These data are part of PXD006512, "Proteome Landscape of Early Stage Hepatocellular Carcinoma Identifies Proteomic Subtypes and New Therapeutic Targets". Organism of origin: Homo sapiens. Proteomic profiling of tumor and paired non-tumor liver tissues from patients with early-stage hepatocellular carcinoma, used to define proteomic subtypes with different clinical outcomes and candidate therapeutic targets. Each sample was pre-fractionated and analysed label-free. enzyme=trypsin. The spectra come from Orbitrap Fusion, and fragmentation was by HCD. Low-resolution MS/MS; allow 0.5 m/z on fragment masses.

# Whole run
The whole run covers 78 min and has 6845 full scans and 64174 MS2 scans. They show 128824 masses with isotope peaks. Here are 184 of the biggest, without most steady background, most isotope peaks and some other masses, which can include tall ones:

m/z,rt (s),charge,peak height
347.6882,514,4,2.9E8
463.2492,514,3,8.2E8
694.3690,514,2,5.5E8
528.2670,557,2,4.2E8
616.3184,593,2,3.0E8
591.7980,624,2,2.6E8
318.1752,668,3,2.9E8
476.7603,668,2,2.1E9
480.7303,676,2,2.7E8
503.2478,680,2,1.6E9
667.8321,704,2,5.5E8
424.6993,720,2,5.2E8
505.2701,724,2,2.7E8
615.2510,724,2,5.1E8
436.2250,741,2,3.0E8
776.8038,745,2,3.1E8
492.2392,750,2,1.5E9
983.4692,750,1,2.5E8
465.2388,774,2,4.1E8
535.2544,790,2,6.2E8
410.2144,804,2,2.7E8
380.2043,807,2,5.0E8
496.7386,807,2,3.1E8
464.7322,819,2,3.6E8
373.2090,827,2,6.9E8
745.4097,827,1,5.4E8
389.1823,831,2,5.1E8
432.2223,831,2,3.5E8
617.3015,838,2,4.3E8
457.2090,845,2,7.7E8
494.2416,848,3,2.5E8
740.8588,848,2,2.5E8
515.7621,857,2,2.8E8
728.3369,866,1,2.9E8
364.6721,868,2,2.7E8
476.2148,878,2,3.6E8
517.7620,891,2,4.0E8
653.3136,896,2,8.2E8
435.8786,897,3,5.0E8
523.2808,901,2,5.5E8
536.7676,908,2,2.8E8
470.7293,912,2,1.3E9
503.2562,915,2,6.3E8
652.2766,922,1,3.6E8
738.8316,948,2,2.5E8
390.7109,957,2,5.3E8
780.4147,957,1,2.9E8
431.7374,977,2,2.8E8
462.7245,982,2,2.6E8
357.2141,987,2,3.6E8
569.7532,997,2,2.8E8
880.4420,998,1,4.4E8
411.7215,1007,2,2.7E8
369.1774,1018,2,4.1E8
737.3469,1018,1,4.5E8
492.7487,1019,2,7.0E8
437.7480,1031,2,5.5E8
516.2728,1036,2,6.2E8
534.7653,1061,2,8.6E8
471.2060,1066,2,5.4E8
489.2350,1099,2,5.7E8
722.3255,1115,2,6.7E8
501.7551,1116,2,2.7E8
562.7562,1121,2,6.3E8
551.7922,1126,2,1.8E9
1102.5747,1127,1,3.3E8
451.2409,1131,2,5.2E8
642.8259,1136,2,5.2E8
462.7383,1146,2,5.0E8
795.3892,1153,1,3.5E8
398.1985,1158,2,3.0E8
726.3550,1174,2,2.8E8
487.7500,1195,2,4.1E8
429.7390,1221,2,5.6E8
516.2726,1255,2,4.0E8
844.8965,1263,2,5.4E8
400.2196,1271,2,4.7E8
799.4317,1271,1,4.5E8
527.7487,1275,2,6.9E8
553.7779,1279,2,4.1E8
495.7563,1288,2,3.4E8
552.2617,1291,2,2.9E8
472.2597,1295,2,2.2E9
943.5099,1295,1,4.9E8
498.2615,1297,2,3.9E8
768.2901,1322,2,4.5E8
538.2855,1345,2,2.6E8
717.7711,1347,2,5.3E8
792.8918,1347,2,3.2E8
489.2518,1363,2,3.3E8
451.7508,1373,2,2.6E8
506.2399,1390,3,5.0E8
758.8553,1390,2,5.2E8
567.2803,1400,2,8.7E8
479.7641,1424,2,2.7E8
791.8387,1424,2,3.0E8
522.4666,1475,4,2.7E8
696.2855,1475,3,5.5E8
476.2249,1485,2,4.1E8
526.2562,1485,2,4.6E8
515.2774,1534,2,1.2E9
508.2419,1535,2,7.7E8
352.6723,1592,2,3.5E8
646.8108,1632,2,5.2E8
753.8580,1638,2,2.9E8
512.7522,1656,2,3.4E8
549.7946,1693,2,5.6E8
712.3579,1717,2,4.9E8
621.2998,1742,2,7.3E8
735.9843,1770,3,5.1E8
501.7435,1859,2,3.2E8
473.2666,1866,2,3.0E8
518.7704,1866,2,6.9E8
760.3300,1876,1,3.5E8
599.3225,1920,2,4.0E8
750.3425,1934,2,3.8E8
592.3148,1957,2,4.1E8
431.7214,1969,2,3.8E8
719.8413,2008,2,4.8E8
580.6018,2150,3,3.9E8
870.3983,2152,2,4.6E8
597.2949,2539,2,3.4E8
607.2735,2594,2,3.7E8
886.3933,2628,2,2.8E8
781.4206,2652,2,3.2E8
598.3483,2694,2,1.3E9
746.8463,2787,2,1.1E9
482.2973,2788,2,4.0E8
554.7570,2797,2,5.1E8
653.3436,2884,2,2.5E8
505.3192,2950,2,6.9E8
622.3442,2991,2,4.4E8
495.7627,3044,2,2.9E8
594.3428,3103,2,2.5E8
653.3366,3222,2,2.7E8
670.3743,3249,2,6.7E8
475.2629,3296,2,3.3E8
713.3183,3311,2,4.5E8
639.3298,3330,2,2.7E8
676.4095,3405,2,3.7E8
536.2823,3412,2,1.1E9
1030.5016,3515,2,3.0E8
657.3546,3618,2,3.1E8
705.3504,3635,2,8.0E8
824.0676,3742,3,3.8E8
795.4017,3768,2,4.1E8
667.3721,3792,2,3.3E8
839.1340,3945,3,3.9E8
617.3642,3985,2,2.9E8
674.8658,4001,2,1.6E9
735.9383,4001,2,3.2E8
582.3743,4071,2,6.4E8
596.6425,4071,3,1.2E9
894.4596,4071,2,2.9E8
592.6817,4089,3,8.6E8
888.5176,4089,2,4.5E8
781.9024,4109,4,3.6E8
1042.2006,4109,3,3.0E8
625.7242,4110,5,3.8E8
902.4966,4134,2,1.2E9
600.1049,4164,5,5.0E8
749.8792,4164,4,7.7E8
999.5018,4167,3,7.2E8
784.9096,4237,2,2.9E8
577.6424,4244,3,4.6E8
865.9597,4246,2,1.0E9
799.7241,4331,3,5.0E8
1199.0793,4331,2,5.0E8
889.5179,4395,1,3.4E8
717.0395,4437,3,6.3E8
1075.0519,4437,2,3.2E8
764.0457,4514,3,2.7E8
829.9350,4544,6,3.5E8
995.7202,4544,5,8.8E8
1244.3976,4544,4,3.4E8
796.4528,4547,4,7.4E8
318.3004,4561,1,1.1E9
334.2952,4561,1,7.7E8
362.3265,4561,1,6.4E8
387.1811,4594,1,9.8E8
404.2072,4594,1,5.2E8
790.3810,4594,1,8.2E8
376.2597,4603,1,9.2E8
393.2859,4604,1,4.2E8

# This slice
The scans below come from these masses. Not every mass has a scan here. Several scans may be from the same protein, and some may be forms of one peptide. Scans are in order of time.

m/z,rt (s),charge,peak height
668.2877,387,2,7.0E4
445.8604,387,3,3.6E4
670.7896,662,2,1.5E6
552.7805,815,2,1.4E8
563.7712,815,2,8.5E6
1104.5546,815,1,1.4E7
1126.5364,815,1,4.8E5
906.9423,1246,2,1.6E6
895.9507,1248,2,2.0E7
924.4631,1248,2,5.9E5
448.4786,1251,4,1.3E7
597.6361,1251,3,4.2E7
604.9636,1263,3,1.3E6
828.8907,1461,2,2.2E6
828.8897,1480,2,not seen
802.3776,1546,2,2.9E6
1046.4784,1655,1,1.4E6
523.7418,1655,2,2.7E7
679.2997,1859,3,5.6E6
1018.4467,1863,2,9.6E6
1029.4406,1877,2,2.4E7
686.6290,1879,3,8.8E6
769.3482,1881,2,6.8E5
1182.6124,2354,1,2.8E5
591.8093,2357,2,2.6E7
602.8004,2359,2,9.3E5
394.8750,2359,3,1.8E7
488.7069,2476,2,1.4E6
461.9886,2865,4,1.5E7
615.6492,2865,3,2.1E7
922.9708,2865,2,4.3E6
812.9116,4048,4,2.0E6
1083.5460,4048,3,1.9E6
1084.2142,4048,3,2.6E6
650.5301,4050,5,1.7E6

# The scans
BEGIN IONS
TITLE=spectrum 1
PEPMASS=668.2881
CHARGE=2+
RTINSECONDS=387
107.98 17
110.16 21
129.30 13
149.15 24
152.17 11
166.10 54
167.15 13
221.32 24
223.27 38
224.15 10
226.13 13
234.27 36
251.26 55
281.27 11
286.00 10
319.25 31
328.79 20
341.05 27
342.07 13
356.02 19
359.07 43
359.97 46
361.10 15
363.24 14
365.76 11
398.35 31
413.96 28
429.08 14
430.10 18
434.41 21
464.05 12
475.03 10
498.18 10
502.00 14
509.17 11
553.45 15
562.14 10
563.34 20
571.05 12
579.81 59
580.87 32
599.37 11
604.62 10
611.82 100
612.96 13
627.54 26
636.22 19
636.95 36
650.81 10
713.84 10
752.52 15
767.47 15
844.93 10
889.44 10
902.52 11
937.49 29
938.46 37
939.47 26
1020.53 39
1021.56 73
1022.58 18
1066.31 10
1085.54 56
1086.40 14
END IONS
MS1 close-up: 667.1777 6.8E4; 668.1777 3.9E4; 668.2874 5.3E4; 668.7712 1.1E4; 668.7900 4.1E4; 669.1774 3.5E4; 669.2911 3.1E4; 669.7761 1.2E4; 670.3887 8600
First choice: IHM(ox)GSC(cam)AEN(deam)TAK (confidence 98%)
Protein: Acetyl-CoA acetyltransferase, mitochondrial (ACAT1, P24752)
Interpreted peaks: 319.25 [y(3)]; 434.41 [y(4)]; 563.34 [y(5)]; 938.46 [y(9)]; 1085.54 [y(10)]; 611.82 [y(11)++]; 251.26 [b(2)]; 398.35 [b(3)]; 902.52 [b(8)]; 129.30 [y(1)-H2O]; 223.27 [a(2)]; 110.16 [H immonium]; 939.47 [y(9) iso1]; 1086.40 [y(10) iso1]

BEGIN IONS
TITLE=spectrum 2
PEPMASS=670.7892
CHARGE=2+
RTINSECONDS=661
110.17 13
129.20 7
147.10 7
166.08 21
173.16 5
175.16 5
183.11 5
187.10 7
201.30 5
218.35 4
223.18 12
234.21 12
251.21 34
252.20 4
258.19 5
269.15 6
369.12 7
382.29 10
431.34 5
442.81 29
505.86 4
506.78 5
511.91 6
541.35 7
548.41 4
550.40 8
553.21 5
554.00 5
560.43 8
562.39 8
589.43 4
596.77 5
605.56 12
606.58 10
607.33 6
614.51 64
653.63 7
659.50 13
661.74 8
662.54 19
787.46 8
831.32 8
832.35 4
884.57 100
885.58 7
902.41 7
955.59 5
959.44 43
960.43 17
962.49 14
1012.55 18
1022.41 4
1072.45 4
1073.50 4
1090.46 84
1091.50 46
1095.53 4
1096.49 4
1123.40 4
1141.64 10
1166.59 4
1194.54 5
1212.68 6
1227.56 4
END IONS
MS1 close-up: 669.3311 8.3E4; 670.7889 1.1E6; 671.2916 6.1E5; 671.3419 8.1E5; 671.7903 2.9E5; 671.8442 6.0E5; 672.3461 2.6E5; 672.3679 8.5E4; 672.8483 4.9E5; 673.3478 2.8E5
Relative to scan 1, this peptide measures about 5.00 Da heavier. Shared peaks include scan 1's b(2). Shifted by that mass, divided by the ion's charge: that scan's y(10) to 1090.46, y(11)++ to 614.51.
First choice: IHMGSC(cam)AENTAK with a sodium ion in place of a proton (+21.982 Da); the site is not settled (confidence 90%)
Protein: Acetyl-CoA acetyltransferase, mitochondrial (ACAT1, P24752)
Interpreted peaks: 147.10 [y(1)]; 218.35 [y(2)]; 902.41 [y(8)]; 959.44 [y(9)]; 1090.46 [y(10)]; 1227.56 [y(11)]; 614.51 [y(11)++]; 251.21 [b(2)]; 382.29 [b(3)]; 1022.41 [b(9)]; 1123.40 [b(10)]; 1194.54 [b(11)]; 129.20 [y(1)-H2O]; 201.30 [y(2)-NH3]; 442.81 [y(8)-H2O++]; 1072.45 [y(10)-H2O]; 605.56 [y(11)-H2O++]; 234.21 [b(2)-NH3]; 223.18 [a(2)]; 1095.53 [a(10)]; 1166.59 [a(11)]; 110.17 [H immonium]; 960.43 [y(9) iso1]; 1091.50 [y(10) iso1]

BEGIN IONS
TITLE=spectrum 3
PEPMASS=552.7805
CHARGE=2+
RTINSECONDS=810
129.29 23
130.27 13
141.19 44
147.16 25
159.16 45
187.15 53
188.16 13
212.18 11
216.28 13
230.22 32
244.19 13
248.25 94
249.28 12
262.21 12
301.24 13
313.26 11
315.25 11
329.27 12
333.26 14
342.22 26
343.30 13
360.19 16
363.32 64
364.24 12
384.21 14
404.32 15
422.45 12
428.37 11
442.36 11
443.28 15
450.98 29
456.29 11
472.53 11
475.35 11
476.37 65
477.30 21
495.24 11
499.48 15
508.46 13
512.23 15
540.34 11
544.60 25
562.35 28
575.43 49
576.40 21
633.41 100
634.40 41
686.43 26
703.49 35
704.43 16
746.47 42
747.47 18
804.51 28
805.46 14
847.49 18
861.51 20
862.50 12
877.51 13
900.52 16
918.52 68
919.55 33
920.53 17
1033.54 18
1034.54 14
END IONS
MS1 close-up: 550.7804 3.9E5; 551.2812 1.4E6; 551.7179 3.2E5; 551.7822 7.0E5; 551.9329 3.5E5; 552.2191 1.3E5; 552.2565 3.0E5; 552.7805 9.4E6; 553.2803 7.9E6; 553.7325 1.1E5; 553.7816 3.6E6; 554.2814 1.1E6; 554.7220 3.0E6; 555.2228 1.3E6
First choice: ADGGTQVIDTK (confidence 99%)
Protein: Dihydrolipoyl dehydrogenase, mitochondrial (DLD, P09622)
Interpreted peaks: 147.16 [y(1)]; 248.25 [y(2)]; 363.32 [y(3)]; 476.37 [y(4)]; 575.43 [y(5)]; 703.49 [y(6)]; 804.51 [y(7)]; 861.51 [y(8)]; 918.52 [y(9)]; 1033.54 [y(10)]; 187.15 [b(2)]; 244.19 [b(3)]; 301.24 [b(4)]; 230.22 [y(2)-H2O]; 686.43 [y(6)-NH3]; 900.52 [y(9)-H2O]; 384.21 [b(5)-H2O]; 512.23 [b(6)-H2O]; 159.16 [a(2)]; 364.24 [y(3) iso1]; 477.30 [y(4) iso1]; 576.40 [y(5) iso1]; 704.43 [y(6) iso1]; 805.46 [y(7) iso1]; 862.50 [y(8) iso1]; 919.55 [y(9) iso1]; 1034.54 [y(10) iso1]

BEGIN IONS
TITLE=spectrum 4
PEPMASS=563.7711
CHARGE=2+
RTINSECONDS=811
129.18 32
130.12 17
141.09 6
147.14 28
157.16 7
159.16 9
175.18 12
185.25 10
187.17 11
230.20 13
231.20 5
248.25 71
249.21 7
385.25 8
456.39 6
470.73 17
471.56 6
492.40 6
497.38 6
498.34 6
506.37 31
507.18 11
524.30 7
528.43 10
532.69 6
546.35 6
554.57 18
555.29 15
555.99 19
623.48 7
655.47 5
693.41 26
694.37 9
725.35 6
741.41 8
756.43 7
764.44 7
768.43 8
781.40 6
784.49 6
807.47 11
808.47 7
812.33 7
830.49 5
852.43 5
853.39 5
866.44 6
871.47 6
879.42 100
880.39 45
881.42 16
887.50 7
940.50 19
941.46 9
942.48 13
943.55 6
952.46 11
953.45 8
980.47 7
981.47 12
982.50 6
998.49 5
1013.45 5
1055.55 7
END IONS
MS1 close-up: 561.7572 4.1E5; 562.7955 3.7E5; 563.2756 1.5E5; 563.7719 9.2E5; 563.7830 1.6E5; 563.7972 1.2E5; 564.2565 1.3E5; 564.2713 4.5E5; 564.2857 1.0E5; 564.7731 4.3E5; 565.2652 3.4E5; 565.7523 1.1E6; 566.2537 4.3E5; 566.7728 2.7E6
Against scan 3, the neutral mass is about 21.98 Da heavier. Shared peaks include that scan's b(2), y(1) and y(2). Moved by the same mass: that scan's y(3) to 385.25, y(4) to 498.34, y(9) to 940.50, y(10) to 1055.55.
First choice: ADGGTQVIDTK plus a sodium ion in place of a proton (+21.982 Da), site not determined (confidence 90%)
Protein: Dihydrolipoyl dehydrogenase, mitochondrial (DLD, P09622)
Interpreted peaks: 147.14 [y(1)]; 248.25 [y(2)]; 385.25 [y(3)]; 498.34 [y(4)]; 940.50 [y(9)]; 470.73 [y(9)++]; 1055.55 [y(10)]; 528.43 [y(10)++]; 187.17 [b(2)]; 879.42 [b(9)]; 980.47 [b(10)]; 129.18 [y(1)-H2O]; 230.20 [y(2)-H2O]; 866.44 [y(8)-NH3]; 159.16 [a(2)]; 952.46 [a(10)]; 880.39 [b(9) iso1]; 941.46 [y(9) iso1]

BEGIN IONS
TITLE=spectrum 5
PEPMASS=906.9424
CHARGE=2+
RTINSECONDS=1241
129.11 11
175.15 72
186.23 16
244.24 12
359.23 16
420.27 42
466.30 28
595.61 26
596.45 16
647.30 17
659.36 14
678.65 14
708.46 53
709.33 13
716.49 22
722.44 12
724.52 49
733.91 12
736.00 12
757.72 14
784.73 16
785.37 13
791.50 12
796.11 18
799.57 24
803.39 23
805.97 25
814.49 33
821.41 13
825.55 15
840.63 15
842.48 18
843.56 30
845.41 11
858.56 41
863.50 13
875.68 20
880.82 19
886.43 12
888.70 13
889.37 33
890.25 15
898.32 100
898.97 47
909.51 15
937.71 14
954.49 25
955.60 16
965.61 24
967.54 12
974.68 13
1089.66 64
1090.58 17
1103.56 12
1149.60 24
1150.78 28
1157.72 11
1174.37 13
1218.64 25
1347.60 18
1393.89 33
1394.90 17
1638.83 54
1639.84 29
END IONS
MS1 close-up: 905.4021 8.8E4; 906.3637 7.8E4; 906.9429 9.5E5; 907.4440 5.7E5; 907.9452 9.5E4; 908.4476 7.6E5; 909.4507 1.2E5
First choice: GQPDVVVKEDEEYKR plus a sodium ion in place of a proton (+21.982 Da), site not determined (confidence 90%)
Protein: Acetyl-CoA acetyltransferase, mitochondrial (ACAT1, P24752)
Interpreted peaks: 175.15 [y(1)]; 466.30 [y(3)]; 595.61 [y(4)]; 724.52 [y(5)]; 1393.89 [y(11)]; 814.49 [y(13)++]; 186.23 [b(2)]; 420.27 [b(4)]; 845.41 [b(8)]; 974.68 [b(9)]; 1089.66 [b(10)]; 1218.64 [b(11)]; 1347.60 [b(12)]; 1638.83 [b(14)]; 821.41 [y(6)-H2O]; 898.32 [precursor-H2O++]; 1090.58 [b(10) iso1]; 1394.90 [y(11) iso1]; 1639.84 [b(14) iso1]

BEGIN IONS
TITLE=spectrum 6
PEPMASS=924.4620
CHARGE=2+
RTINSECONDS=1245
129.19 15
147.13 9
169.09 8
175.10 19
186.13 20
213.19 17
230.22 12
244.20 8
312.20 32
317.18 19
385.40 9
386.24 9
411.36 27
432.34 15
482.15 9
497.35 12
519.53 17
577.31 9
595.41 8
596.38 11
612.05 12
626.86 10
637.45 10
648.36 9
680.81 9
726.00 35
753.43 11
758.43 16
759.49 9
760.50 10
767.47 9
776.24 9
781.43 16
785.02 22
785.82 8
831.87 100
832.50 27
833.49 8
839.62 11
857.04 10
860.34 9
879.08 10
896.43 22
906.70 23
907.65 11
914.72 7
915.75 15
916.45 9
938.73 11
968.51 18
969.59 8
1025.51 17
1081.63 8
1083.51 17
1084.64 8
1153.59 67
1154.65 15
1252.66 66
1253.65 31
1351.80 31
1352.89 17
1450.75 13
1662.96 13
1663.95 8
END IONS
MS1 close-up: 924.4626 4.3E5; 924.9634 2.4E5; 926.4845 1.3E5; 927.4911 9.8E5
First choice: GQPDVVVKEDEEYK(cam)R (confidence 40%); else GQPDVVVKEDE(cam)EYKR (confidence 25%); else anything else (confidence 35%)
Positional isomers that this scan does not fully resolve.
Protein: Acetyl-CoA acetyltransferase, mitochondrial (ACAT1, P24752), if the peptide is right
Interpreted peaks for the leading candidate: 175.10 [y(1)]; 781.43 [y(5)]; 896.43 [y(6)]; 1025.51 [y(7)]; 1153.59 [y(8)]; 577.31 [y(8)++]; 1252.66 [y(9)]; 626.86 [y(9)++]; 1351.80 [y(10)]; 1450.75 [y(11)]; 726.00 [y(11)++]; 1662.96 [y(13)]; 831.87 [y(13)++]; 186.13 [b(2)]; 497.35 [b(5)]; 596.38 [b(6)]; 169.09 [b(2)-NH3]; 915.75 [precursor-H2O++]; 1154.65 [y(8) iso1]; 1253.65 [y(9) iso1]; 1352.89 [y(10) iso1]; 1663.95 [y(13) iso1]

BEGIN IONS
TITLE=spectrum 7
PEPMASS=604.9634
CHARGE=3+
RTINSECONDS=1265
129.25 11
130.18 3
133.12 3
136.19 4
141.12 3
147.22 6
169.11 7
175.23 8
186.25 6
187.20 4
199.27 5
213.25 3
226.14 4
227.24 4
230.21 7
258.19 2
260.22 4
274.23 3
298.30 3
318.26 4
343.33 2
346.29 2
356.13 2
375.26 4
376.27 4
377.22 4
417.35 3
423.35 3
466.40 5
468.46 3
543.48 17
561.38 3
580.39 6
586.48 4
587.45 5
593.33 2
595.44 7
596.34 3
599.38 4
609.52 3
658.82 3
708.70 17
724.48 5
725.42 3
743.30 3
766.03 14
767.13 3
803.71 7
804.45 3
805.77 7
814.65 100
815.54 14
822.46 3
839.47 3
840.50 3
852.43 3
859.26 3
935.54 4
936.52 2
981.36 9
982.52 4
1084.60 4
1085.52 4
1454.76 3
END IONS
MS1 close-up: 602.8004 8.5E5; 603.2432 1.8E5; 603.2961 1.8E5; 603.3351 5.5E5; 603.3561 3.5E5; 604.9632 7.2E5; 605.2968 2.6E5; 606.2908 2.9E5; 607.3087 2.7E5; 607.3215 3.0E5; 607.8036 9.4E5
The same neutral mass as scan 5, at another charge and at about the same time. A modification may sit on another residue here, which would move the fragments between the two sites. The peaks in common include that scan's b(2), y(1), y(3), y(4), y(5) and y(13)++.
First choice: GQPDVVVKEDEEYKR plus a sodium ion in place of a proton (+21.982 Da), site not determined (confidence 90%)
Protein: Acetyl-CoA acetyltransferase, mitochondrial (ACAT1, P24752)
Interpreted peaks: 175.23 [y(1)]; 466.40 [y(3)]; 595.44 [y(4)]; 298.30 [y(4)++]; 724.48 [y(5)]; 839.47 [y(6)]; 609.52 [y(9)++]; 708.70 [y(11)++]; 766.03 [y(12)++]; 814.65 [y(13)++]; 543.48 [y(13)+++]; 186.25 [b(2)]; 822.46 [y(6)-NH3]; 136.19 [Y immonium]

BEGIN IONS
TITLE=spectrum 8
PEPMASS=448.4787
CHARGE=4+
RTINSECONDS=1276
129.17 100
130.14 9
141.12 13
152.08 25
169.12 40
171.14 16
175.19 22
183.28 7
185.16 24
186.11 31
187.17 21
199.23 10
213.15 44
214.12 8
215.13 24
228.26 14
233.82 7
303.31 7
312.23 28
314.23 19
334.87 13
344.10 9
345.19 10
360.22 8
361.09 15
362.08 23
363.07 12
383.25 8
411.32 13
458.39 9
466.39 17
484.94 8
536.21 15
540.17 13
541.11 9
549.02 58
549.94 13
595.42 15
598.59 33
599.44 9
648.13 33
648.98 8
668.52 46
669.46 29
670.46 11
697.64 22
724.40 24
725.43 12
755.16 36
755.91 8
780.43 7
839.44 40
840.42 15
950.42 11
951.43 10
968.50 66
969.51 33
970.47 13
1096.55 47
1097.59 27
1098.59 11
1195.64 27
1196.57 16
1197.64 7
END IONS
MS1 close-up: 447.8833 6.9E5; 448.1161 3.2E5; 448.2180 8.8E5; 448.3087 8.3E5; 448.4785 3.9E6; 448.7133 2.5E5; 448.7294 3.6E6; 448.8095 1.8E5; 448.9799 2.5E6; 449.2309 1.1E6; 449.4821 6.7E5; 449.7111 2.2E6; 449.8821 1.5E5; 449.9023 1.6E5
Against scan 7, this peptide measures about 21.98 Da lighter. Recurring here: that scan's b(2), y(1), y(3), y(4), y(5) and y(6). Shifted by that mass, divided by the ion's charge: that scan's y(9)++ to 598.59, y(11)++ to 697.64, y(12)++ to 755.16, y(13)+++ to 536.21.
First choice: GQPDVVVKEDEEYKR (confidence 99%)
Protein: Acetyl-CoA acetyltransferase, mitochondrial (ACAT1, P24752)
Interpreted peaks: 175.19 [y(1)]; 303.31 [y(2)]; 466.39 [y(3)]; 233.82 [y(3)++]; 595.42 [y(4)]; 724.40 [y(5)]; 839.44 [y(6)]; 968.50 [y(7)]; 484.94 [y(7)++]; 1096.55 [y(8)]; 549.02 [y(8)++]; 1195.64 [y(9)]; 598.59 [y(9)++]; 648.13 [y(10)++]; 697.64 [y(11)++]; 755.16 [y(12)++]; 536.21 [y(13)+++]; 186.11 [b(2)]; 950.42 [y(7)-H2O]; 360.22 [y(8)-H2O+++]; 169.12 [b(2)-NH3]; 725.43 [y(5) iso1]; 840.42 [y(6) iso1]; 969.51 [y(7) iso1]; 1097.59 [y(8) iso1]

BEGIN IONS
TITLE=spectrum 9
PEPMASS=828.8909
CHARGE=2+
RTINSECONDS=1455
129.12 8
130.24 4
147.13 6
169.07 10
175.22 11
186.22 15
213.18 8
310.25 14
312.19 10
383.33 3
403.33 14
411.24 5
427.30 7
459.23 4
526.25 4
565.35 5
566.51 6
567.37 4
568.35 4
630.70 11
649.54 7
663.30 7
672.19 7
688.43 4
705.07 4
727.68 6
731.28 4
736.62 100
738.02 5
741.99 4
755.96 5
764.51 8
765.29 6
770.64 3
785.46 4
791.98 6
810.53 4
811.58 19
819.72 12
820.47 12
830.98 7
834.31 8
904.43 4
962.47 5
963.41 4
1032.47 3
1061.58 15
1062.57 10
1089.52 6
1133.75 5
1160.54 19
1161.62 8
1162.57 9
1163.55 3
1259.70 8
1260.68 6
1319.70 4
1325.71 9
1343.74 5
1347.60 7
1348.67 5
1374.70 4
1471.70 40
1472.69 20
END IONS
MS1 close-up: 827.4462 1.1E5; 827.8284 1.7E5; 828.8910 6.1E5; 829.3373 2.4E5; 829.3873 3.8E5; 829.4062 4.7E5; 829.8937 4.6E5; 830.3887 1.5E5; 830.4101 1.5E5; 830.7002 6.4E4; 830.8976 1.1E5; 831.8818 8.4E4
Against scan 7, this peptide measures about 156.10 Da lighter. Recurring here: that scan's b(2). Moved by the same mass, divided by the ion's charge: that scan's y(3) to 310.25 (y(2) here), y(11)++ to 630.70 (y(10)++ here), y(13)++ to 736.62 (y(12)++ here).
First choice: GQPDVVVKEDEEYK with a sodium ion in place of a proton (+21.982 Da); the site is not settled (confidence 90%)
Protein: Acetyl-CoA acetyltransferase, mitochondrial (ACAT1, P24752)
Interpreted peaks: 147.13 [y(1)]; 310.25 [y(2)]; 834.31 [y(6)]; 962.47 [y(7)]; 1061.58 [y(8)]; 1160.54 [y(9)]; 1259.70 [y(10)]; 630.70 [y(10)++]; 1374.70 [y(11)]; 1471.70 [y(12)]; 736.62 [y(12)++]; 186.22 [b(2)]; 1089.52 [b(10)]; 1347.60 [b(12)]; 129.12 [y(1)-H2O]; 169.07 [b(2)-NH3]; 403.33 [b(8)-H2O++]; 1319.70 [a(12)]; 819.72 [precursor-H2O++]; 1062.57 [y(8) iso1]; 1161.62 [y(9) iso1]; 1260.68 [y(10) iso1]; 1348.67 [b(12) iso1]; 1472.69 [y(12) iso1]

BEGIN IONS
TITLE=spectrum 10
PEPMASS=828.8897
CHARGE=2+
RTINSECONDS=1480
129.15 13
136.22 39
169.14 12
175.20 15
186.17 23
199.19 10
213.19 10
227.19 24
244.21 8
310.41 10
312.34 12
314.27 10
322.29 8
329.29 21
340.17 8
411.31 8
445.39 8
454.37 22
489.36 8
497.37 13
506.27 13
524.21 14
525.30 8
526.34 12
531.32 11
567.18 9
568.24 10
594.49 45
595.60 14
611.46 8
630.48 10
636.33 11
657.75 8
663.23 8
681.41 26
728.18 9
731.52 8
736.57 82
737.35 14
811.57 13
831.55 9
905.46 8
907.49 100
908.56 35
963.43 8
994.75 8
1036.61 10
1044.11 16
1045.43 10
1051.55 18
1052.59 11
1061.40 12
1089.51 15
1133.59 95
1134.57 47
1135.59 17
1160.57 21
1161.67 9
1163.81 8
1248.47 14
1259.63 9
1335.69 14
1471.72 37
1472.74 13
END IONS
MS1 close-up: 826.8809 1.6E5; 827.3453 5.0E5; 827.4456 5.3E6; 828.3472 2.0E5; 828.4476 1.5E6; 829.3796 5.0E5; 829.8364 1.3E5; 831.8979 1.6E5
First choice: GQPDVVVKEDEEYK with a sodium ion in place of a proton (+21.982 Da); the site is not settled (confidence 40%); else anything else (confidence 60%)
Protein: Acetyl-CoA acetyltransferase, mitochondrial (ACAT1, P24752), if the peptide is right
Interpreted peaks: 310.41 [y(2)]; 568.24 [y(4)]; 1061.40 [y(8)]; 531.32 [y(8)++]; 1160.57 [y(9)]; 1259.63 [y(10)]; 630.48 [y(10)++]; 1471.72 [y(12)]; 736.57 [y(12)++]; 186.17 [b(2)]; 497.37 [b(5)]; 1089.51 [b(10)]; 129.15 [y(1)-H2O]; 169.14 [b(2)-NH3]; 136.22 [Y immonium]; 1161.67 [y(9) iso1]; 1472.74 [y(12) iso1]

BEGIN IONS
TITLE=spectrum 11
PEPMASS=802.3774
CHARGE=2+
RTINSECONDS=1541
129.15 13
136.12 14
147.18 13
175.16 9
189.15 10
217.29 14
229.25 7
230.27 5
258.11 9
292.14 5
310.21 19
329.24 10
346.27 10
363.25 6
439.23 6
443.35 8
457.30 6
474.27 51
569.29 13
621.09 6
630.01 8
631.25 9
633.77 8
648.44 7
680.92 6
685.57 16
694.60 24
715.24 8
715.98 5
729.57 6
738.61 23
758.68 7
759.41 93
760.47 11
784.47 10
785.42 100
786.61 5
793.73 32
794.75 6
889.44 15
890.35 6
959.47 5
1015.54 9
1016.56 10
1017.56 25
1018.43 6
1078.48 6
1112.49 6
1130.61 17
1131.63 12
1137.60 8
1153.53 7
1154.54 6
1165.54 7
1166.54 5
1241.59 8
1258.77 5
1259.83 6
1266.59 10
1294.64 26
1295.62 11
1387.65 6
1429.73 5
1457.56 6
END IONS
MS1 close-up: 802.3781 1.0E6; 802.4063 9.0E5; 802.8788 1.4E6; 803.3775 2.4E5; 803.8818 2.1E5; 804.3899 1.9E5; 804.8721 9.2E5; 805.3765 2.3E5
First choice: SEEQLKEEGIEYK, carrying a sodium ion in place of a proton (+21.982 Da) at an undetermined site (confidence 90%)
Protein: Dihydrolipoyl dehydrogenase, mitochondrial (DLD, P09622)
Interpreted peaks: 147.18 [y(1)]; 310.21 [y(2)]; 439.23 [y(3)]; 738.61 [y(6)]; 889.44 [y(7)]; 1017.56 [y(8)]; 1130.61 [y(9)]; 1258.77 [y(10)]; 630.01 [y(10)++]; 1387.65 [y(11)]; 694.60 [y(11)++]; 217.29 [b(2)]; 346.27 [b(3)]; 474.27 [b(4)]; 1165.54 [b(10)]; 1294.64 [b(11)]; 1457.56 [b(12)]; 729.57 [b(12)++]; 129.15 [y(1)-H2O]; 292.14 [y(2)-H2O]; 1112.49 [y(9)-H2O]; 1241.59 [y(10)-NH3]; 685.57 [y(11)-H2O++]; 457.30 [b(4)-NH3]; 569.29 [b(5)-H2O]; 189.15 [a(2)]; 1137.60 [a(10)]; 1429.73 [a(12)]; 793.73 [precursor-H2O++]; 136.12 [Y immonium]; 890.35 [y(7) iso1]; 1018.43 [y(8) iso1]; 1131.63 [y(9) iso1]; 1166.54 [b(10) iso1]; 1295.62 [b(11) iso1]

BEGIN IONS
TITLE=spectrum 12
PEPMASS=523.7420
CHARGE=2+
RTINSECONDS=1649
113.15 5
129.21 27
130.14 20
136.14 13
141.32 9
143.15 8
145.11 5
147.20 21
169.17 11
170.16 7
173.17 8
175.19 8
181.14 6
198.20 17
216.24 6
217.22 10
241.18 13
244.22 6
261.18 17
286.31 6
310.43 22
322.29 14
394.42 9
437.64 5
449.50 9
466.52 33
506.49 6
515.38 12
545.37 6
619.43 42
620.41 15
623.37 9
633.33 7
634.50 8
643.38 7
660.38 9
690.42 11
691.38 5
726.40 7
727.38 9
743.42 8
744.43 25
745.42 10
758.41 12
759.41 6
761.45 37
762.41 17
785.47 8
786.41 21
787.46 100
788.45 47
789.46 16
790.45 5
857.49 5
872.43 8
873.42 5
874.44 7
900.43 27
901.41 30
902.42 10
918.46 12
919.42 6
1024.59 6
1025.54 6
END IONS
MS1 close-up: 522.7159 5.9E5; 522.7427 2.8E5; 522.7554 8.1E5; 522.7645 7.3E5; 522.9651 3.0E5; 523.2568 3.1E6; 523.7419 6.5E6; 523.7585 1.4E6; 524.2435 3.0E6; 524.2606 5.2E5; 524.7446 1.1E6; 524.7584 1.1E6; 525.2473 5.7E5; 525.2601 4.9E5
First choice: DGLTDVYNK and a sodium ion in place of a proton (+21.982 Da), position not fixed by the fragments (confidence 90%)
Protein: Acetyl-CoA acetyltransferase, mitochondrial (ACAT1, P24752)
Interpreted peaks: 147.20 [y(1)]; 261.18 [y(2)]; 660.38 [y(5)]; 761.45 [y(6)]; 874.44 [y(7)]; 466.52 [y(8)++]; 173.17 [b(2)]; 286.31 [b(3)]; 623.37 [b(6)]; 786.41 [b(7)]; 900.43 [b(8)]; 129.21 [y(1)-H2O]; 244.22 [y(2)-NH3]; 643.38 [y(5)-NH3]; 743.42 [y(6)-H2O]; 744.43 [y(6)-NH3]; 857.49 [y(7)-NH3]; 145.11 [a(2)]; 758.41 [a(7)]; 872.43 [a(8)]; 136.14 [Y immonium]; 745.42 [y(6)-NH3 iso1]; 762.41 [y(6) iso1]

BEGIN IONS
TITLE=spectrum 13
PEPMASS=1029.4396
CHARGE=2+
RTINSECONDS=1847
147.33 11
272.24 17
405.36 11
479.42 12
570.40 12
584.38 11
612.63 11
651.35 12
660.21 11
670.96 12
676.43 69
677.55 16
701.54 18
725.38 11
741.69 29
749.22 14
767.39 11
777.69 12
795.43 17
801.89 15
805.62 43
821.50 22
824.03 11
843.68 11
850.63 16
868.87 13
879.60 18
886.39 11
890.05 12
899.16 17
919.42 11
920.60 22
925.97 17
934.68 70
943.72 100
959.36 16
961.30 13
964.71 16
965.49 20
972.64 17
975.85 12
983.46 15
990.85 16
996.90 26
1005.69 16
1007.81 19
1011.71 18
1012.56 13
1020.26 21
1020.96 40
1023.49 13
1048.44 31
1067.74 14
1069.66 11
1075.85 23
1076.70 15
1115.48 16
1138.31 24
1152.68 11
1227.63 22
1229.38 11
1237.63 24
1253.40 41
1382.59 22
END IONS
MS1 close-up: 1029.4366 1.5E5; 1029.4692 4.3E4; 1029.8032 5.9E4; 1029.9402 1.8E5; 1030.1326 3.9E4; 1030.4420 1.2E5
First choice: unknown

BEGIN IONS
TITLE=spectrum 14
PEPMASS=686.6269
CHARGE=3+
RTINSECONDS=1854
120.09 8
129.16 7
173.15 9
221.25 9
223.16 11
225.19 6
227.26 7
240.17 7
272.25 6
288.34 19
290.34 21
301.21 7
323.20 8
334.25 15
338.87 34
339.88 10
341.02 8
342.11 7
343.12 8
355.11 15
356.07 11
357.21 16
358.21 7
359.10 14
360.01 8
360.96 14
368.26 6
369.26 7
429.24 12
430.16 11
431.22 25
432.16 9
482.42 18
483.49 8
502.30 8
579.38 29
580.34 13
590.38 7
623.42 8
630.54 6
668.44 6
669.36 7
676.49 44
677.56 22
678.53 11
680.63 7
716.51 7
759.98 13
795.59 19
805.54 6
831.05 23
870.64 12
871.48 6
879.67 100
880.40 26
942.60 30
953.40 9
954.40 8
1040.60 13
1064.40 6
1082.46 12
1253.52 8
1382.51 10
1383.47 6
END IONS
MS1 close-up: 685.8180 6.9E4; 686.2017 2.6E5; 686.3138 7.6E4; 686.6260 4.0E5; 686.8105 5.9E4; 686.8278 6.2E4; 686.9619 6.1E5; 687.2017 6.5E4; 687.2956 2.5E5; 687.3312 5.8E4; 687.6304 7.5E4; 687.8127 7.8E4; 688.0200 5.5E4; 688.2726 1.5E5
First choice: GDQPAASGDSDDDEPPPLPR + a sodium ion in place of a proton (+21.982 Da) (site open) (confidence 90%)
Protein: Membrane-associated progesterone receptor component 1 (PGRMC1, O00264)
Interpreted peaks: 272.25 [y(2)]; 482.42 [y(4)]; 579.38 [y(5)]; 290.34 [y(5)++]; 676.49 [y(6)]; 338.87 [y(6)++]; 805.54 [y(7)]; 630.54 [y(11)++]; 716.51 [y(13)++]; 759.98 [y(14)++]; 795.59 [y(15)++]; 831.05 [y(16)++]; 879.67 [y(17)++]; 173.15 [b(2)]; 301.21 [b(3)]; 1253.52 [b(13)]; 1382.51 [b(14)]; 942.60 [b(19)++]; 368.26 [y(3)-NH3]; 870.64 [y(17)-H2O++]; 483.49 [y(4) iso1]; 580.34 [y(5) iso1]; 677.56 [y(6) iso1]; 1383.47 [b(14) iso1]

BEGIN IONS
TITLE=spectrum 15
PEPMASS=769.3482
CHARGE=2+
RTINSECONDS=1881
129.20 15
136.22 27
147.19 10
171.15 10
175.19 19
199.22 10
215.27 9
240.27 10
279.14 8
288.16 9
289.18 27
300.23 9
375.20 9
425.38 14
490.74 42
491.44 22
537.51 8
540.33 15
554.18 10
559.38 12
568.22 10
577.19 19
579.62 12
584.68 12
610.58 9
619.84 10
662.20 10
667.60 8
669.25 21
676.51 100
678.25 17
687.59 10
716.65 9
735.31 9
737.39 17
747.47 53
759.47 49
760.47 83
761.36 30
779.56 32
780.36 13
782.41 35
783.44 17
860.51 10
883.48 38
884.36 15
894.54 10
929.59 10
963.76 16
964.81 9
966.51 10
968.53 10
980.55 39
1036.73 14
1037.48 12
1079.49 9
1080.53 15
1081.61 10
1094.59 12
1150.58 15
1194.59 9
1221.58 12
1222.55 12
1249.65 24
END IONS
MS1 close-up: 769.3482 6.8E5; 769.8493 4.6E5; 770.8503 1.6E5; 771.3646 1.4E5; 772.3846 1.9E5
First choice: GEIAGPPDTPYEGGR + a sodium ion in place of a proton (+21.982 Da) (site open) (confidence 90%)
Protein: Ubiquitin-conjugating enzyme E2 K (UBE2K, P61086)
Interpreted peaks: 175.19 [y(1)]; 289.18 [y(3)]; 678.25 [y(6)]; 779.56 [y(7)]; 619.84 [y(12)++]; 676.51 [y(13)++]; 300.23 [b(3)]; 759.47 [b(8)]; 860.51 [b(9)]; 1249.65 [b(12)]; 215.27 [y(2)-NH3]; 1150.58 [y(11)-NH3]; 1221.58 [y(12)-NH3 or a(12)]; 760.47 [precursor-H2O++]; 136.22 [Y immonium]; 780.36 [y(7) iso1]

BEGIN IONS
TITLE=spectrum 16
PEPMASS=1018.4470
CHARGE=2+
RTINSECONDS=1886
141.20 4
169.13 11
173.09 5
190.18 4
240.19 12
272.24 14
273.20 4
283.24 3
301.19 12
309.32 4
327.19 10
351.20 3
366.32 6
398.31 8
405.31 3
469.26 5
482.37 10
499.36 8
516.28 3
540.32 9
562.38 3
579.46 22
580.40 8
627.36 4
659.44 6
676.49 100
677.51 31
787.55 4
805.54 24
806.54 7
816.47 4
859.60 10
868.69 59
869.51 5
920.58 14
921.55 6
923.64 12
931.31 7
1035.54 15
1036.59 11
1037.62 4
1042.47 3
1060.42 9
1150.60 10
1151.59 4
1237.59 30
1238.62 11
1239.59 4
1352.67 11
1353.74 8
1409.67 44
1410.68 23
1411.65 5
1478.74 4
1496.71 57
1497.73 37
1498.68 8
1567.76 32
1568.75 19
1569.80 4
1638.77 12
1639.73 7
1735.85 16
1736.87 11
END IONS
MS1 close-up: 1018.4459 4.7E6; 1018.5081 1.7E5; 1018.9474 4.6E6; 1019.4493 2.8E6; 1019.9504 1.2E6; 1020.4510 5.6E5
Against scan 14, the neutral mass is about 21.98 Da lighter. Shared peaks include that scan's b(2), b(3), y(2), y(4), y(5), y(6) and y(7). Shifted by that mass, divided by the ion's charge: that scan's y(17)++ to 868.69.
First choice: GDQPAASGDSDDDEPPPLPR (confidence 99%)
Protein: Membrane-associated progesterone receptor component 1 (PGRMC1, O00264)
Interpreted peaks: 272.24 [y(2)]; 482.37 [y(4)]; 579.46 [y(5)]; 676.49 [y(6)]; 805.54 [y(7)]; 920.58 [y(8)]; 1035.54 [y(9)]; 1150.60 [y(10)]; 1237.59 [y(11)]; 1352.67 [y(12)]; 1409.67 [y(13)]; 1496.71 [y(14)]; 1567.76 [y(15)]; 1638.77 [y(16)]; 1735.85 [y(17)]; 868.69 [y(17)++]; 173.09 [b(2)]; 301.19 [b(3)]; 398.31 [b(4)]; 469.26 [b(5)]; 540.32 [b(6)]; 627.36 [b(7)]; 562.38 [y(5)-NH3]; 659.44 [y(6)-NH3]; 787.55 [y(7)-H2O]; 1478.74 [y(14)-H2O]; 859.60 [y(17)-H2O++]; 923.64 [y(18)-H2O++]; 283.24 [b(3)-H2O]; 580.40 [y(5) iso1]; 677.51 [y(6) iso1]; 806.54 [y(7) iso1]; 921.55 [y(8) iso1]; 1036.59 [y(9) iso1]; 1151.59 [y(10) iso1]; 1238.62 [y(11) iso1]; 1353.74 [y(12) iso1]; 1410.68 [y(13) iso1]; 1497.73 [y(14) iso1]; 1568.75 [y(15) iso1]; 1639.73 [y(16) iso1]; 1736.87 [y(17) iso1]

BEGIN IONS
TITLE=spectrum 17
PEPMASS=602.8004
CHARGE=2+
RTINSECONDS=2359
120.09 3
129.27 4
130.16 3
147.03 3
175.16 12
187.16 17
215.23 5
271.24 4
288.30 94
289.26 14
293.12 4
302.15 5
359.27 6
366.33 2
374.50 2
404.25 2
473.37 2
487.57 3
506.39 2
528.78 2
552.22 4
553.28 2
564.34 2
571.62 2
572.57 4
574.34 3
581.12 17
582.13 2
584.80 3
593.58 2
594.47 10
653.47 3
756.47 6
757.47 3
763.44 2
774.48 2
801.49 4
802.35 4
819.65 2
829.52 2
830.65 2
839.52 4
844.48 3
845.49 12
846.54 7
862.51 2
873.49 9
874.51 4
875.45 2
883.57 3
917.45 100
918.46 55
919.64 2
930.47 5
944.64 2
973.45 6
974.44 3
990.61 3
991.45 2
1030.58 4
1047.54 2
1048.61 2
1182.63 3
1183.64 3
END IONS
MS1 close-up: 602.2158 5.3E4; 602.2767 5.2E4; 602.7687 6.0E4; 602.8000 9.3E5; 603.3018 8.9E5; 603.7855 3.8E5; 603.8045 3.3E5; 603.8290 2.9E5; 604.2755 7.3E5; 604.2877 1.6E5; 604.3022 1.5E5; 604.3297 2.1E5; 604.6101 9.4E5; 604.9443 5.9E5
First choice: TLEGELHDLR with a sodium ion in place of a proton (+21.982 Da) (unlocalised) (confidence 90%)
Protein: Prelamin-A/C (LMNA, P02545)
Interpreted peaks: 175.16 [y(1)]; 288.30 [y(2)]; 653.47 [y(5)]; 839.52 [y(7)]; 990.61 [y(8)]; 215.23 [b(2)]; 366.33 [b(3)]; 552.22 [b(5)]; 802.35 [b(7)]; 917.45 [b(8)]; 1030.58 [b(9)]; 271.24 [y(2)-NH3]; 973.45 [y(8)-NH3]; 187.16 [a(2)]; 774.48 [a(7)]; 918.46 [b(8) iso1]; 974.44 [y(8)-NH3 iso1]; 991.45 [y(8) iso1]

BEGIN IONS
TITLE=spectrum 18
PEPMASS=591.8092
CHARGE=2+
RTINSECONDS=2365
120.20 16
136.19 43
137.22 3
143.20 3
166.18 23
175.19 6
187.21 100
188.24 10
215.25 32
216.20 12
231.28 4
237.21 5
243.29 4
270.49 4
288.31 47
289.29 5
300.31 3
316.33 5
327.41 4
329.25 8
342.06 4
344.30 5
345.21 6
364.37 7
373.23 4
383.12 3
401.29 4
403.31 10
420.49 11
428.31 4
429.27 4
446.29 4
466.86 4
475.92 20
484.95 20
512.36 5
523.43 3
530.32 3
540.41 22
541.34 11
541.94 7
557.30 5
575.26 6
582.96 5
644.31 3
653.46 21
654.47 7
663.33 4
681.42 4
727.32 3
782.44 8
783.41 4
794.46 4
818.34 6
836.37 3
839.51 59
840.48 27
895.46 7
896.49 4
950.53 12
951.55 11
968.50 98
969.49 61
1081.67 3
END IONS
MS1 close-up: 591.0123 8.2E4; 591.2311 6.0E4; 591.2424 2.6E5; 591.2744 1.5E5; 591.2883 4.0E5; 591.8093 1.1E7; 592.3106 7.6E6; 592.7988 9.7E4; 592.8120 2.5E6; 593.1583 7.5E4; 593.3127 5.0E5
Compared with scan 17, the neutral mass is about 21.98 Da lighter. Shared peaks include scan 17's b(2), y(1), y(2), y(5) and y(7). Shifted by that mass: that scan's b(3) to 344.30, b(5) to 530.32, b(8) to 895.46, y(8) to 968.50.
First choice: TLEGELHDLR (confidence 99%)
Protein: Prelamin-A/C (LMNA, P02545)
Interpreted peaks: 175.19 [y(1)]; 288.31 [y(2)]; 403.31 [y(3)]; 540.41 [y(4)]; 653.46 [y(5)]; 782.44 [y(6)]; 839.51 [y(7)]; 420.49 [y(7)++]; 968.50 [y(8)]; 484.95 [y(8)++]; 1081.67 [y(9)]; 215.25 [b(2)]; 344.30 [b(3)]; 401.29 [b(4)]; 530.32 [b(5)]; 895.46 [b(8)]; 523.43 [y(4)-NH3]; 950.53 [y(8)-H2O]; 475.92 [y(8)-H2O++]; 512.36 [b(5)-H2O]; 187.21 [a(2)]; 316.33 [a(3)]; 373.23 [a(4)]; 582.96 [precursor-H2O++]; 654.47 [y(5) iso1]; 783.41 [y(6) iso1]; 840.48 [y(7) iso1]; 896.49 [b(8) iso1]; 969.49 [y(8) iso1]

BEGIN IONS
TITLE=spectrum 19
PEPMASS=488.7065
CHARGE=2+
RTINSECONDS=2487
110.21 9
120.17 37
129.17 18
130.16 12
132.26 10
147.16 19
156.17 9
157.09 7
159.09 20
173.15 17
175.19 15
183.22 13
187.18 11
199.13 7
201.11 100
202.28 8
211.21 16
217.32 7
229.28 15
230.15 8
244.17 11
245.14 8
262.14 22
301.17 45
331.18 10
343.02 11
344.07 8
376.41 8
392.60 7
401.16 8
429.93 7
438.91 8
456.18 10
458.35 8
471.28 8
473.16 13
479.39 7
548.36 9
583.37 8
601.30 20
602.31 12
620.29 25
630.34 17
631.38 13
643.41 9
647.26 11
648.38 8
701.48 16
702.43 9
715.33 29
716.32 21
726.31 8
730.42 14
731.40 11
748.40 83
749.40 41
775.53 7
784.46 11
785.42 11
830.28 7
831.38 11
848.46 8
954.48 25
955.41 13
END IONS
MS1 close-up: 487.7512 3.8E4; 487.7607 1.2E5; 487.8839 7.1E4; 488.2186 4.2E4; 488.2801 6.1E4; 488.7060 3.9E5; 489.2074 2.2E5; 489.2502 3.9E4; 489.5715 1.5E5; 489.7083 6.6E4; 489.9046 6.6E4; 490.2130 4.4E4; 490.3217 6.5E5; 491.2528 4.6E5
First choice: DIFAMDDK plus a sodium ion in place of a proton (+21.982 Da), site not determined (confidence 90%)
Protein: Succinate--CoA ligase [GDP-forming] subunit beta, mitochondrial (SUCLG2, Q96I99)
Interpreted peaks: 147.16 [y(1)]; 262.14 [y(2)]; 601.30 [y(5)]; 301.17 [y(5)++]; 748.40 [y(6)]; 229.28 [b(2)]; 376.41 [b(3)]; 715.33 [b(6)]; 830.28 [b(7)]; 129.17 [y(1)-H2O]; 244.17 [y(2)-H2O]; 583.37 [y(5)-H2O]; 211.21 [b(2)-H2O]; 201.11 [a(2)]; 120.17 [F immonium]; 749.40 [y(6) iso1]

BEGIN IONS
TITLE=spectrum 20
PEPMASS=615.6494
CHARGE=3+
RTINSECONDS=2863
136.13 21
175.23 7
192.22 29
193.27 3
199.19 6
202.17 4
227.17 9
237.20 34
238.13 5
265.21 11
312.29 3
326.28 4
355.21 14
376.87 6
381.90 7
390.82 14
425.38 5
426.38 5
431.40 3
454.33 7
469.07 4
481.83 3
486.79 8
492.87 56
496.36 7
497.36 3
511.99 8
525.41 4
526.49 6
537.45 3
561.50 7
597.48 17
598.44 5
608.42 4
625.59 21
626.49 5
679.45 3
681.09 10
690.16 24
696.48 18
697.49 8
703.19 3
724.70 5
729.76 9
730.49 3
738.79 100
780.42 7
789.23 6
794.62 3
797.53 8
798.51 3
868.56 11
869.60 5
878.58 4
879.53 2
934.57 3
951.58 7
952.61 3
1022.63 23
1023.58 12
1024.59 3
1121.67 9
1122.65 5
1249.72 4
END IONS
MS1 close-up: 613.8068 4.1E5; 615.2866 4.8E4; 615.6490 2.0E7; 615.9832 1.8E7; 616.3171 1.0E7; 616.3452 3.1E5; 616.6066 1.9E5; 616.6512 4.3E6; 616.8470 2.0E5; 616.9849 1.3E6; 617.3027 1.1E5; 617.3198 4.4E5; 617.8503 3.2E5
First choice: RVEPGSPAEAAALRAGDR, carrying a sodium ion in place of a proton (+21.982 Da) at an undetermined site (confidence 90%)
Protein: Na(+)/H(+) exchange regulatory cofactor NHE-RF2 (NHERF2, Q15599)
Interpreted peaks: 175.23 [y(1)]; 312.29 [y(2)]; 355.21 [y(6)++]; 780.42 [y(7)]; 390.82 [y(7)++]; 526.49 [y(10)++]; 1249.72 [b(13)]; 625.59 [b(13)++]; 738.79 [b(15)++]; 492.87 [b(15)+++]; 729.76 [b(15)-H2O++]

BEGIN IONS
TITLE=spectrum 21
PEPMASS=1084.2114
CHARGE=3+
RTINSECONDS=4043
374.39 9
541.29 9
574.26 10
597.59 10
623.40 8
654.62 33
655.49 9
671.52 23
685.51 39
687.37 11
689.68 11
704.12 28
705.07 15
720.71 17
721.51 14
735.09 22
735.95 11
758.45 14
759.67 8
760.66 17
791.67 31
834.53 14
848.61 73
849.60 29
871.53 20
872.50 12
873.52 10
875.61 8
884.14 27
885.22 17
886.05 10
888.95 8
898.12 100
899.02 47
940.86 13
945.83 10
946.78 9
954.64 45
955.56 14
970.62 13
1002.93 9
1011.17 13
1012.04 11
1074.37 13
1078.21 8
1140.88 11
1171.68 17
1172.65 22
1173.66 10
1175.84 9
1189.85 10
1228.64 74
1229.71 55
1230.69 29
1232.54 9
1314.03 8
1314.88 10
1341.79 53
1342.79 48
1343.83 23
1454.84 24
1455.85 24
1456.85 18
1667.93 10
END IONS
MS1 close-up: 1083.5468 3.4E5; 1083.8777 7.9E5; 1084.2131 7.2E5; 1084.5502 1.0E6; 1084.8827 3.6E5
First choice: ADSDPHGPHTC(cam)GHVLNVIIGSNVLALAEAQR picked at isotope +2 (confidence 70%); else ADSDPHGPHTC(cam)GHVLNVIIGSN(deam)VLALAEAQR picked at isotope +1 (confidence 20%); else ADSDPHGPHTC(cam)GHVLN(deam)VIIGSNVLALAEAQR picked at isotope +1 (confidence 10%)
Either deamidation, or the instrument picked a heavier isotope.
Protein: Glycerate kinase (GLYCTK, Q8IVS8)
Interpreted peaks for the leading candidate: 374.39 [y(3)]; 574.26 [y(5)]; 687.37 [y(6)]; 758.45 [y(7)]; 871.53 [y(8)]; 970.62 [y(9)]; 1171.68 [y(11)]; 1228.64 [y(12)]; 1341.79 [y(13)]; 671.52 [y(13)++]; 1454.84 [y(14)]; 1667.93 [y(16)]; 834.53 [y(16)++]; 940.86 [y(18)++]; 1314.03 [y(25)++]; 623.40 [b(6)]; 1232.54 [b(12)]; 685.51 [b(13)++]; 735.09 [b(14)++]; 791.67 [b(15)++]; 848.61 [b(16)++]; 898.12 [b(17)++]; 954.64 [b(18)++]; 1011.17 [b(19)++]; 760.66 [b(22)+++]; 1189.85 [b(23)++]; 888.95 [b(17)-H2O++]; 872.50 [y(8) iso1]; 1229.71 [y(12) iso1]; 1342.79 [y(13) iso1]; 1455.85 [y(14) iso1]

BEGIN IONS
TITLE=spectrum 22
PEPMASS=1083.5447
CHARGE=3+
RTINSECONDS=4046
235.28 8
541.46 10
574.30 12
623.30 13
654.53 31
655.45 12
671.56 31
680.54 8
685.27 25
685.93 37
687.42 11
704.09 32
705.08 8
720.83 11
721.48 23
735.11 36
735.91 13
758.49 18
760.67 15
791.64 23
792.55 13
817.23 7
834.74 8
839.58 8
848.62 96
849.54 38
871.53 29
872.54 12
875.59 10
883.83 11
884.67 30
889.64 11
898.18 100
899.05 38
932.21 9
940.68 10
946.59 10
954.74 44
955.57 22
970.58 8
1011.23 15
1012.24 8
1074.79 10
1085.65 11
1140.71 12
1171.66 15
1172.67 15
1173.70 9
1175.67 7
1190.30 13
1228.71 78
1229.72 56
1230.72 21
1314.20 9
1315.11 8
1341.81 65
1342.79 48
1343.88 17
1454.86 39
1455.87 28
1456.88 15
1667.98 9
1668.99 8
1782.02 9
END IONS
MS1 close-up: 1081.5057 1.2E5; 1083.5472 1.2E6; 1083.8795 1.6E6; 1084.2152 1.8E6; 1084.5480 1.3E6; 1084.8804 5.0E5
First choice: ADSDPHGPHTC(cam)GHVLNVIIGSNVLALAEAQR (confidence 99%)
Protein: Glycerate kinase (GLYCTK, Q8IVS8)
Interpreted peaks: 574.30 [y(5)]; 687.42 [y(6)]; 758.49 [y(7)]; 871.53 [y(8)]; 970.58 [y(9)]; 1171.66 [y(11)]; 1228.71 [y(12)]; 1341.81 [y(13)]; 671.56 [y(13)++]; 1454.86 [y(14)]; 1667.98 [y(16)]; 834.74 [y(16)++]; 940.68 [y(18)++]; 623.30 [b(6)]; 1175.67 [b(11)]; 685.27 [b(13)++]; 735.11 [b(14)++]; 791.64 [b(15)++]; 848.62 [b(16)++]; 898.18 [b(17)++]; 954.74 [b(18)++]; 1011.23 [b(19)++]; 760.67 [b(22)+++]; 839.58 [b(16)-H2O++]; 872.54 [y(8) iso1]; 1229.72 [y(12) iso1]; 1342.79 [y(13) iso1]; 1455.87 [y(14) iso1]; 1668.99 [y(16) iso1]

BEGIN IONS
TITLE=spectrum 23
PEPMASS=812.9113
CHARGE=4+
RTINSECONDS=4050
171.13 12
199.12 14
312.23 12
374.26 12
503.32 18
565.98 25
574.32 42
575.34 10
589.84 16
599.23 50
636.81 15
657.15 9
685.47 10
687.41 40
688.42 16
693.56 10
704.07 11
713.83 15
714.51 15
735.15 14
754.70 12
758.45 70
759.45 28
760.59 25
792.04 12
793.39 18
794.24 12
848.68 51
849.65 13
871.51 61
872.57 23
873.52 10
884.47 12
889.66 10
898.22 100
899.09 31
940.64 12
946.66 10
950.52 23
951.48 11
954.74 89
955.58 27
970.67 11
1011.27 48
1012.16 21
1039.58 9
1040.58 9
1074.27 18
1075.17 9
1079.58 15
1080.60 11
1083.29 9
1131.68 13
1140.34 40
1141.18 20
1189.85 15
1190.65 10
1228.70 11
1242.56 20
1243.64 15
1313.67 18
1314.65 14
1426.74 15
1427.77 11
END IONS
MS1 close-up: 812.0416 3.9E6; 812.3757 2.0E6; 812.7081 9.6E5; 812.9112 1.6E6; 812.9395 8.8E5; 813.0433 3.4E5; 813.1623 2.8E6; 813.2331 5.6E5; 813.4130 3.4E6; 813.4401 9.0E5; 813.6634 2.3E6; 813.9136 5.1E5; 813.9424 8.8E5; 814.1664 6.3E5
The same neutral mass as scan 22, at another charge and at about the same time. The peaks in common include scan 22's b(19)++, y(5), y(6), y(7), y(8), y(9), y(12) and y(18)++.
First choice: ADSDPHGPHTC(cam)GHVLNVIIGSNVLALAEAQR (confidence 99%)
Protein: Glycerate kinase (GLYCTK, Q8IVS8)
Interpreted peaks: 374.26 [y(3)]; 503.32 [y(4)]; 574.32 [y(5)]; 687.41 [y(6)]; 758.45 [y(7)]; 871.51 [y(8)]; 970.67 [y(9)]; 1228.70 [y(12)]; 940.64 [y(18)++]; 1313.67 [y(25)++]; 312.23 [b(6)++]; 685.47 [b(13)++]; 848.68 [b(16)++]; 898.22 [b(17)++]; 599.23 [b(17)+++]; 954.74 [b(18)++]; 636.81 [b(18)+++]; 1011.27 [b(19)++]; 1039.58 [b(20)++]; 693.56 [b(20)+++]; 1083.29 [b(21)++]; 1140.34 [b(22)++]; 1189.85 [b(23)++]; 1074.27 [b(21)-H2O++]; 575.34 [y(5) iso1]; 688.42 [y(6) iso1]; 759.45 [y(7) iso1]; 872.57 [y(8) iso1]

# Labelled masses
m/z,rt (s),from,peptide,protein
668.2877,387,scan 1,IHM(ox)GSC(cam)AEN(deam)TAK,ACAT1
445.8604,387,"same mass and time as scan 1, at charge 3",IHM(ox)GSC(cam)AEN(deam)TAK,ACAT1
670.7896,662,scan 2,IHMGSC(cam)AENTAK with a sodium ion in place of a proton (+21.982 Da) (unlocalised),ACAT1
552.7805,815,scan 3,ADGGTQVIDTK,DLD
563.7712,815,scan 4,"ADGGTQVIDTK, carrying a sodium ion in place of a proton (+21.982 Da) at an undetermined site",DLD
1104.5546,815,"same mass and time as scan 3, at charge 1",ADGGTQVIDTK,DLD
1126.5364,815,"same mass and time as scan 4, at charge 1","ADGGTQVIDTK and a sodium ion in place of a proton (+21.982 Da), position not fixed by the fragments",DLD
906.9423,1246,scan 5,GQPDVVVKEDEEYKR with a sodium ion in place of a proton (+21.982 Da) (unlocalised),ACAT1
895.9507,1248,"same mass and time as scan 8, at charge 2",GQPDVVVKEDEEYKR,ACAT1
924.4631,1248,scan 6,GQPDVVVKEDEEYK(cam)R (only a guess),"ACAT1, if the peptide is right"
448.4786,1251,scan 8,GQPDVVVKEDEEYKR,ACAT1
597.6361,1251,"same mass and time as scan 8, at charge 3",GQPDVVVKEDEEYKR,ACAT1
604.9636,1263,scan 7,GQPDVVVKEDEEYKR with a sodium ion in place of a proton (+21.982 Da); the site is not settled,ACAT1
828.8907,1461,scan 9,"GQPDVVVKEDEEYK plus a sodium ion in place of a proton (+21.982 Da), site not determined",ACAT1
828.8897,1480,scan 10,"GQPDVVVKEDEEYK and a sodium ion in place of a proton (+21.982 Da), position not fixed by the fragments (only a guess)","ACAT1, if the peptide is right"
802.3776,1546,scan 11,SEEQLKEEGIEYK + a sodium ion in place of a proton (+21.982 Da) (site open),DLD
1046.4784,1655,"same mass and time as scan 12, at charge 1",DGLTDVYNK with a sodium ion in place of a proton (+21.982 Da); the site is not settled,ACAT1
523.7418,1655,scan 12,"DGLTDVYNK, carrying a sodium ion in place of a proton (+21.982 Da) at an undetermined site",ACAT1
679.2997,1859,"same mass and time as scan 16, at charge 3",GDQPAASGDSDDDEPPPLPR,PGRMC1
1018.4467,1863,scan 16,GDQPAASGDSDDDEPPPLPR,PGRMC1
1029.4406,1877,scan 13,unknown,-
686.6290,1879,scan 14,"GDQPAASGDSDDDEPPPLPR plus a sodium ion in place of a proton (+21.982 Da), site not determined",PGRMC1
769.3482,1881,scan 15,GEIAGPPDTPYEGGR with a sodium ion in place of a proton (+21.982 Da); the site is not settled,UBE2K
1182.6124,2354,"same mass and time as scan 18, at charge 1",TLEGELHDLR,LMNA
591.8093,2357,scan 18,TLEGELHDLR,LMNA
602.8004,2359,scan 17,TLEGELHDLR with a sodium ion in place of a proton (+21.982 Da) (unlocalised),LMNA
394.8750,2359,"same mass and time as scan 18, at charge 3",TLEGELHDLR,LMNA
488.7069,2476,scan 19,"DIFAMDDK plus a sodium ion in place of a proton (+21.982 Da), site not determined",SUCLG2
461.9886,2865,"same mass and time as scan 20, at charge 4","RVEPGSPAEAAALRAGDR, carrying a sodium ion in place of a proton (+21.982 Da) at an undetermined site",NHERF2
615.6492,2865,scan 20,"RVEPGSPAEAAALRAGDR plus a sodium ion in place of a proton (+21.982 Da), site not determined",NHERF2
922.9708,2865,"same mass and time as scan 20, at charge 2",RVEPGSPAEAAALRAGDR + a sodium ion in place of a proton (+21.982 Da) (site open),NHERF2
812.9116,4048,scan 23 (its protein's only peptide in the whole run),ADSDPHGPHTC(cam)GHVLNVIIGSNVLALAEAQR,GLYCTK (rests on one peptide)
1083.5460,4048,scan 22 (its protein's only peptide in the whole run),ADSDPHGPHTC(cam)GHVLNVIIGSNVLALAEAQR,GLYCTK (rests on one peptide)
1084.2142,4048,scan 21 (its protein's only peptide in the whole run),ADSDPHGPHTC(cam)GHVLNVIIGSNVLALAEAQR picked at isotope +2 (uncertain),GLYCTK (rests on one peptide)
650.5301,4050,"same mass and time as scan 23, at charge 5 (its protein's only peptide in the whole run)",ADSDPHGPHTC(cam)GHVLNVIIGSNVLALAEAQR,GLYCTK (rests on one peptide)

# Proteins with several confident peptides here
- Scans 1, 2, 5, 7, 8, 9 and 12: 4 peptides of Acetyl-CoA acetyltransferase, mitochondrial (ACAT1, P24752). These scans cover residues 182-202 and 244-258 of its 427 residues. Scans 6 and 10 may belong here too.
- Scans 3, 4 and 11: 2 peptides of Dihydrolipoyl dehydrogenase, mitochondrial (DLD, P09622). These scans cover residues 167-177 and 405-417 of its 509 residues.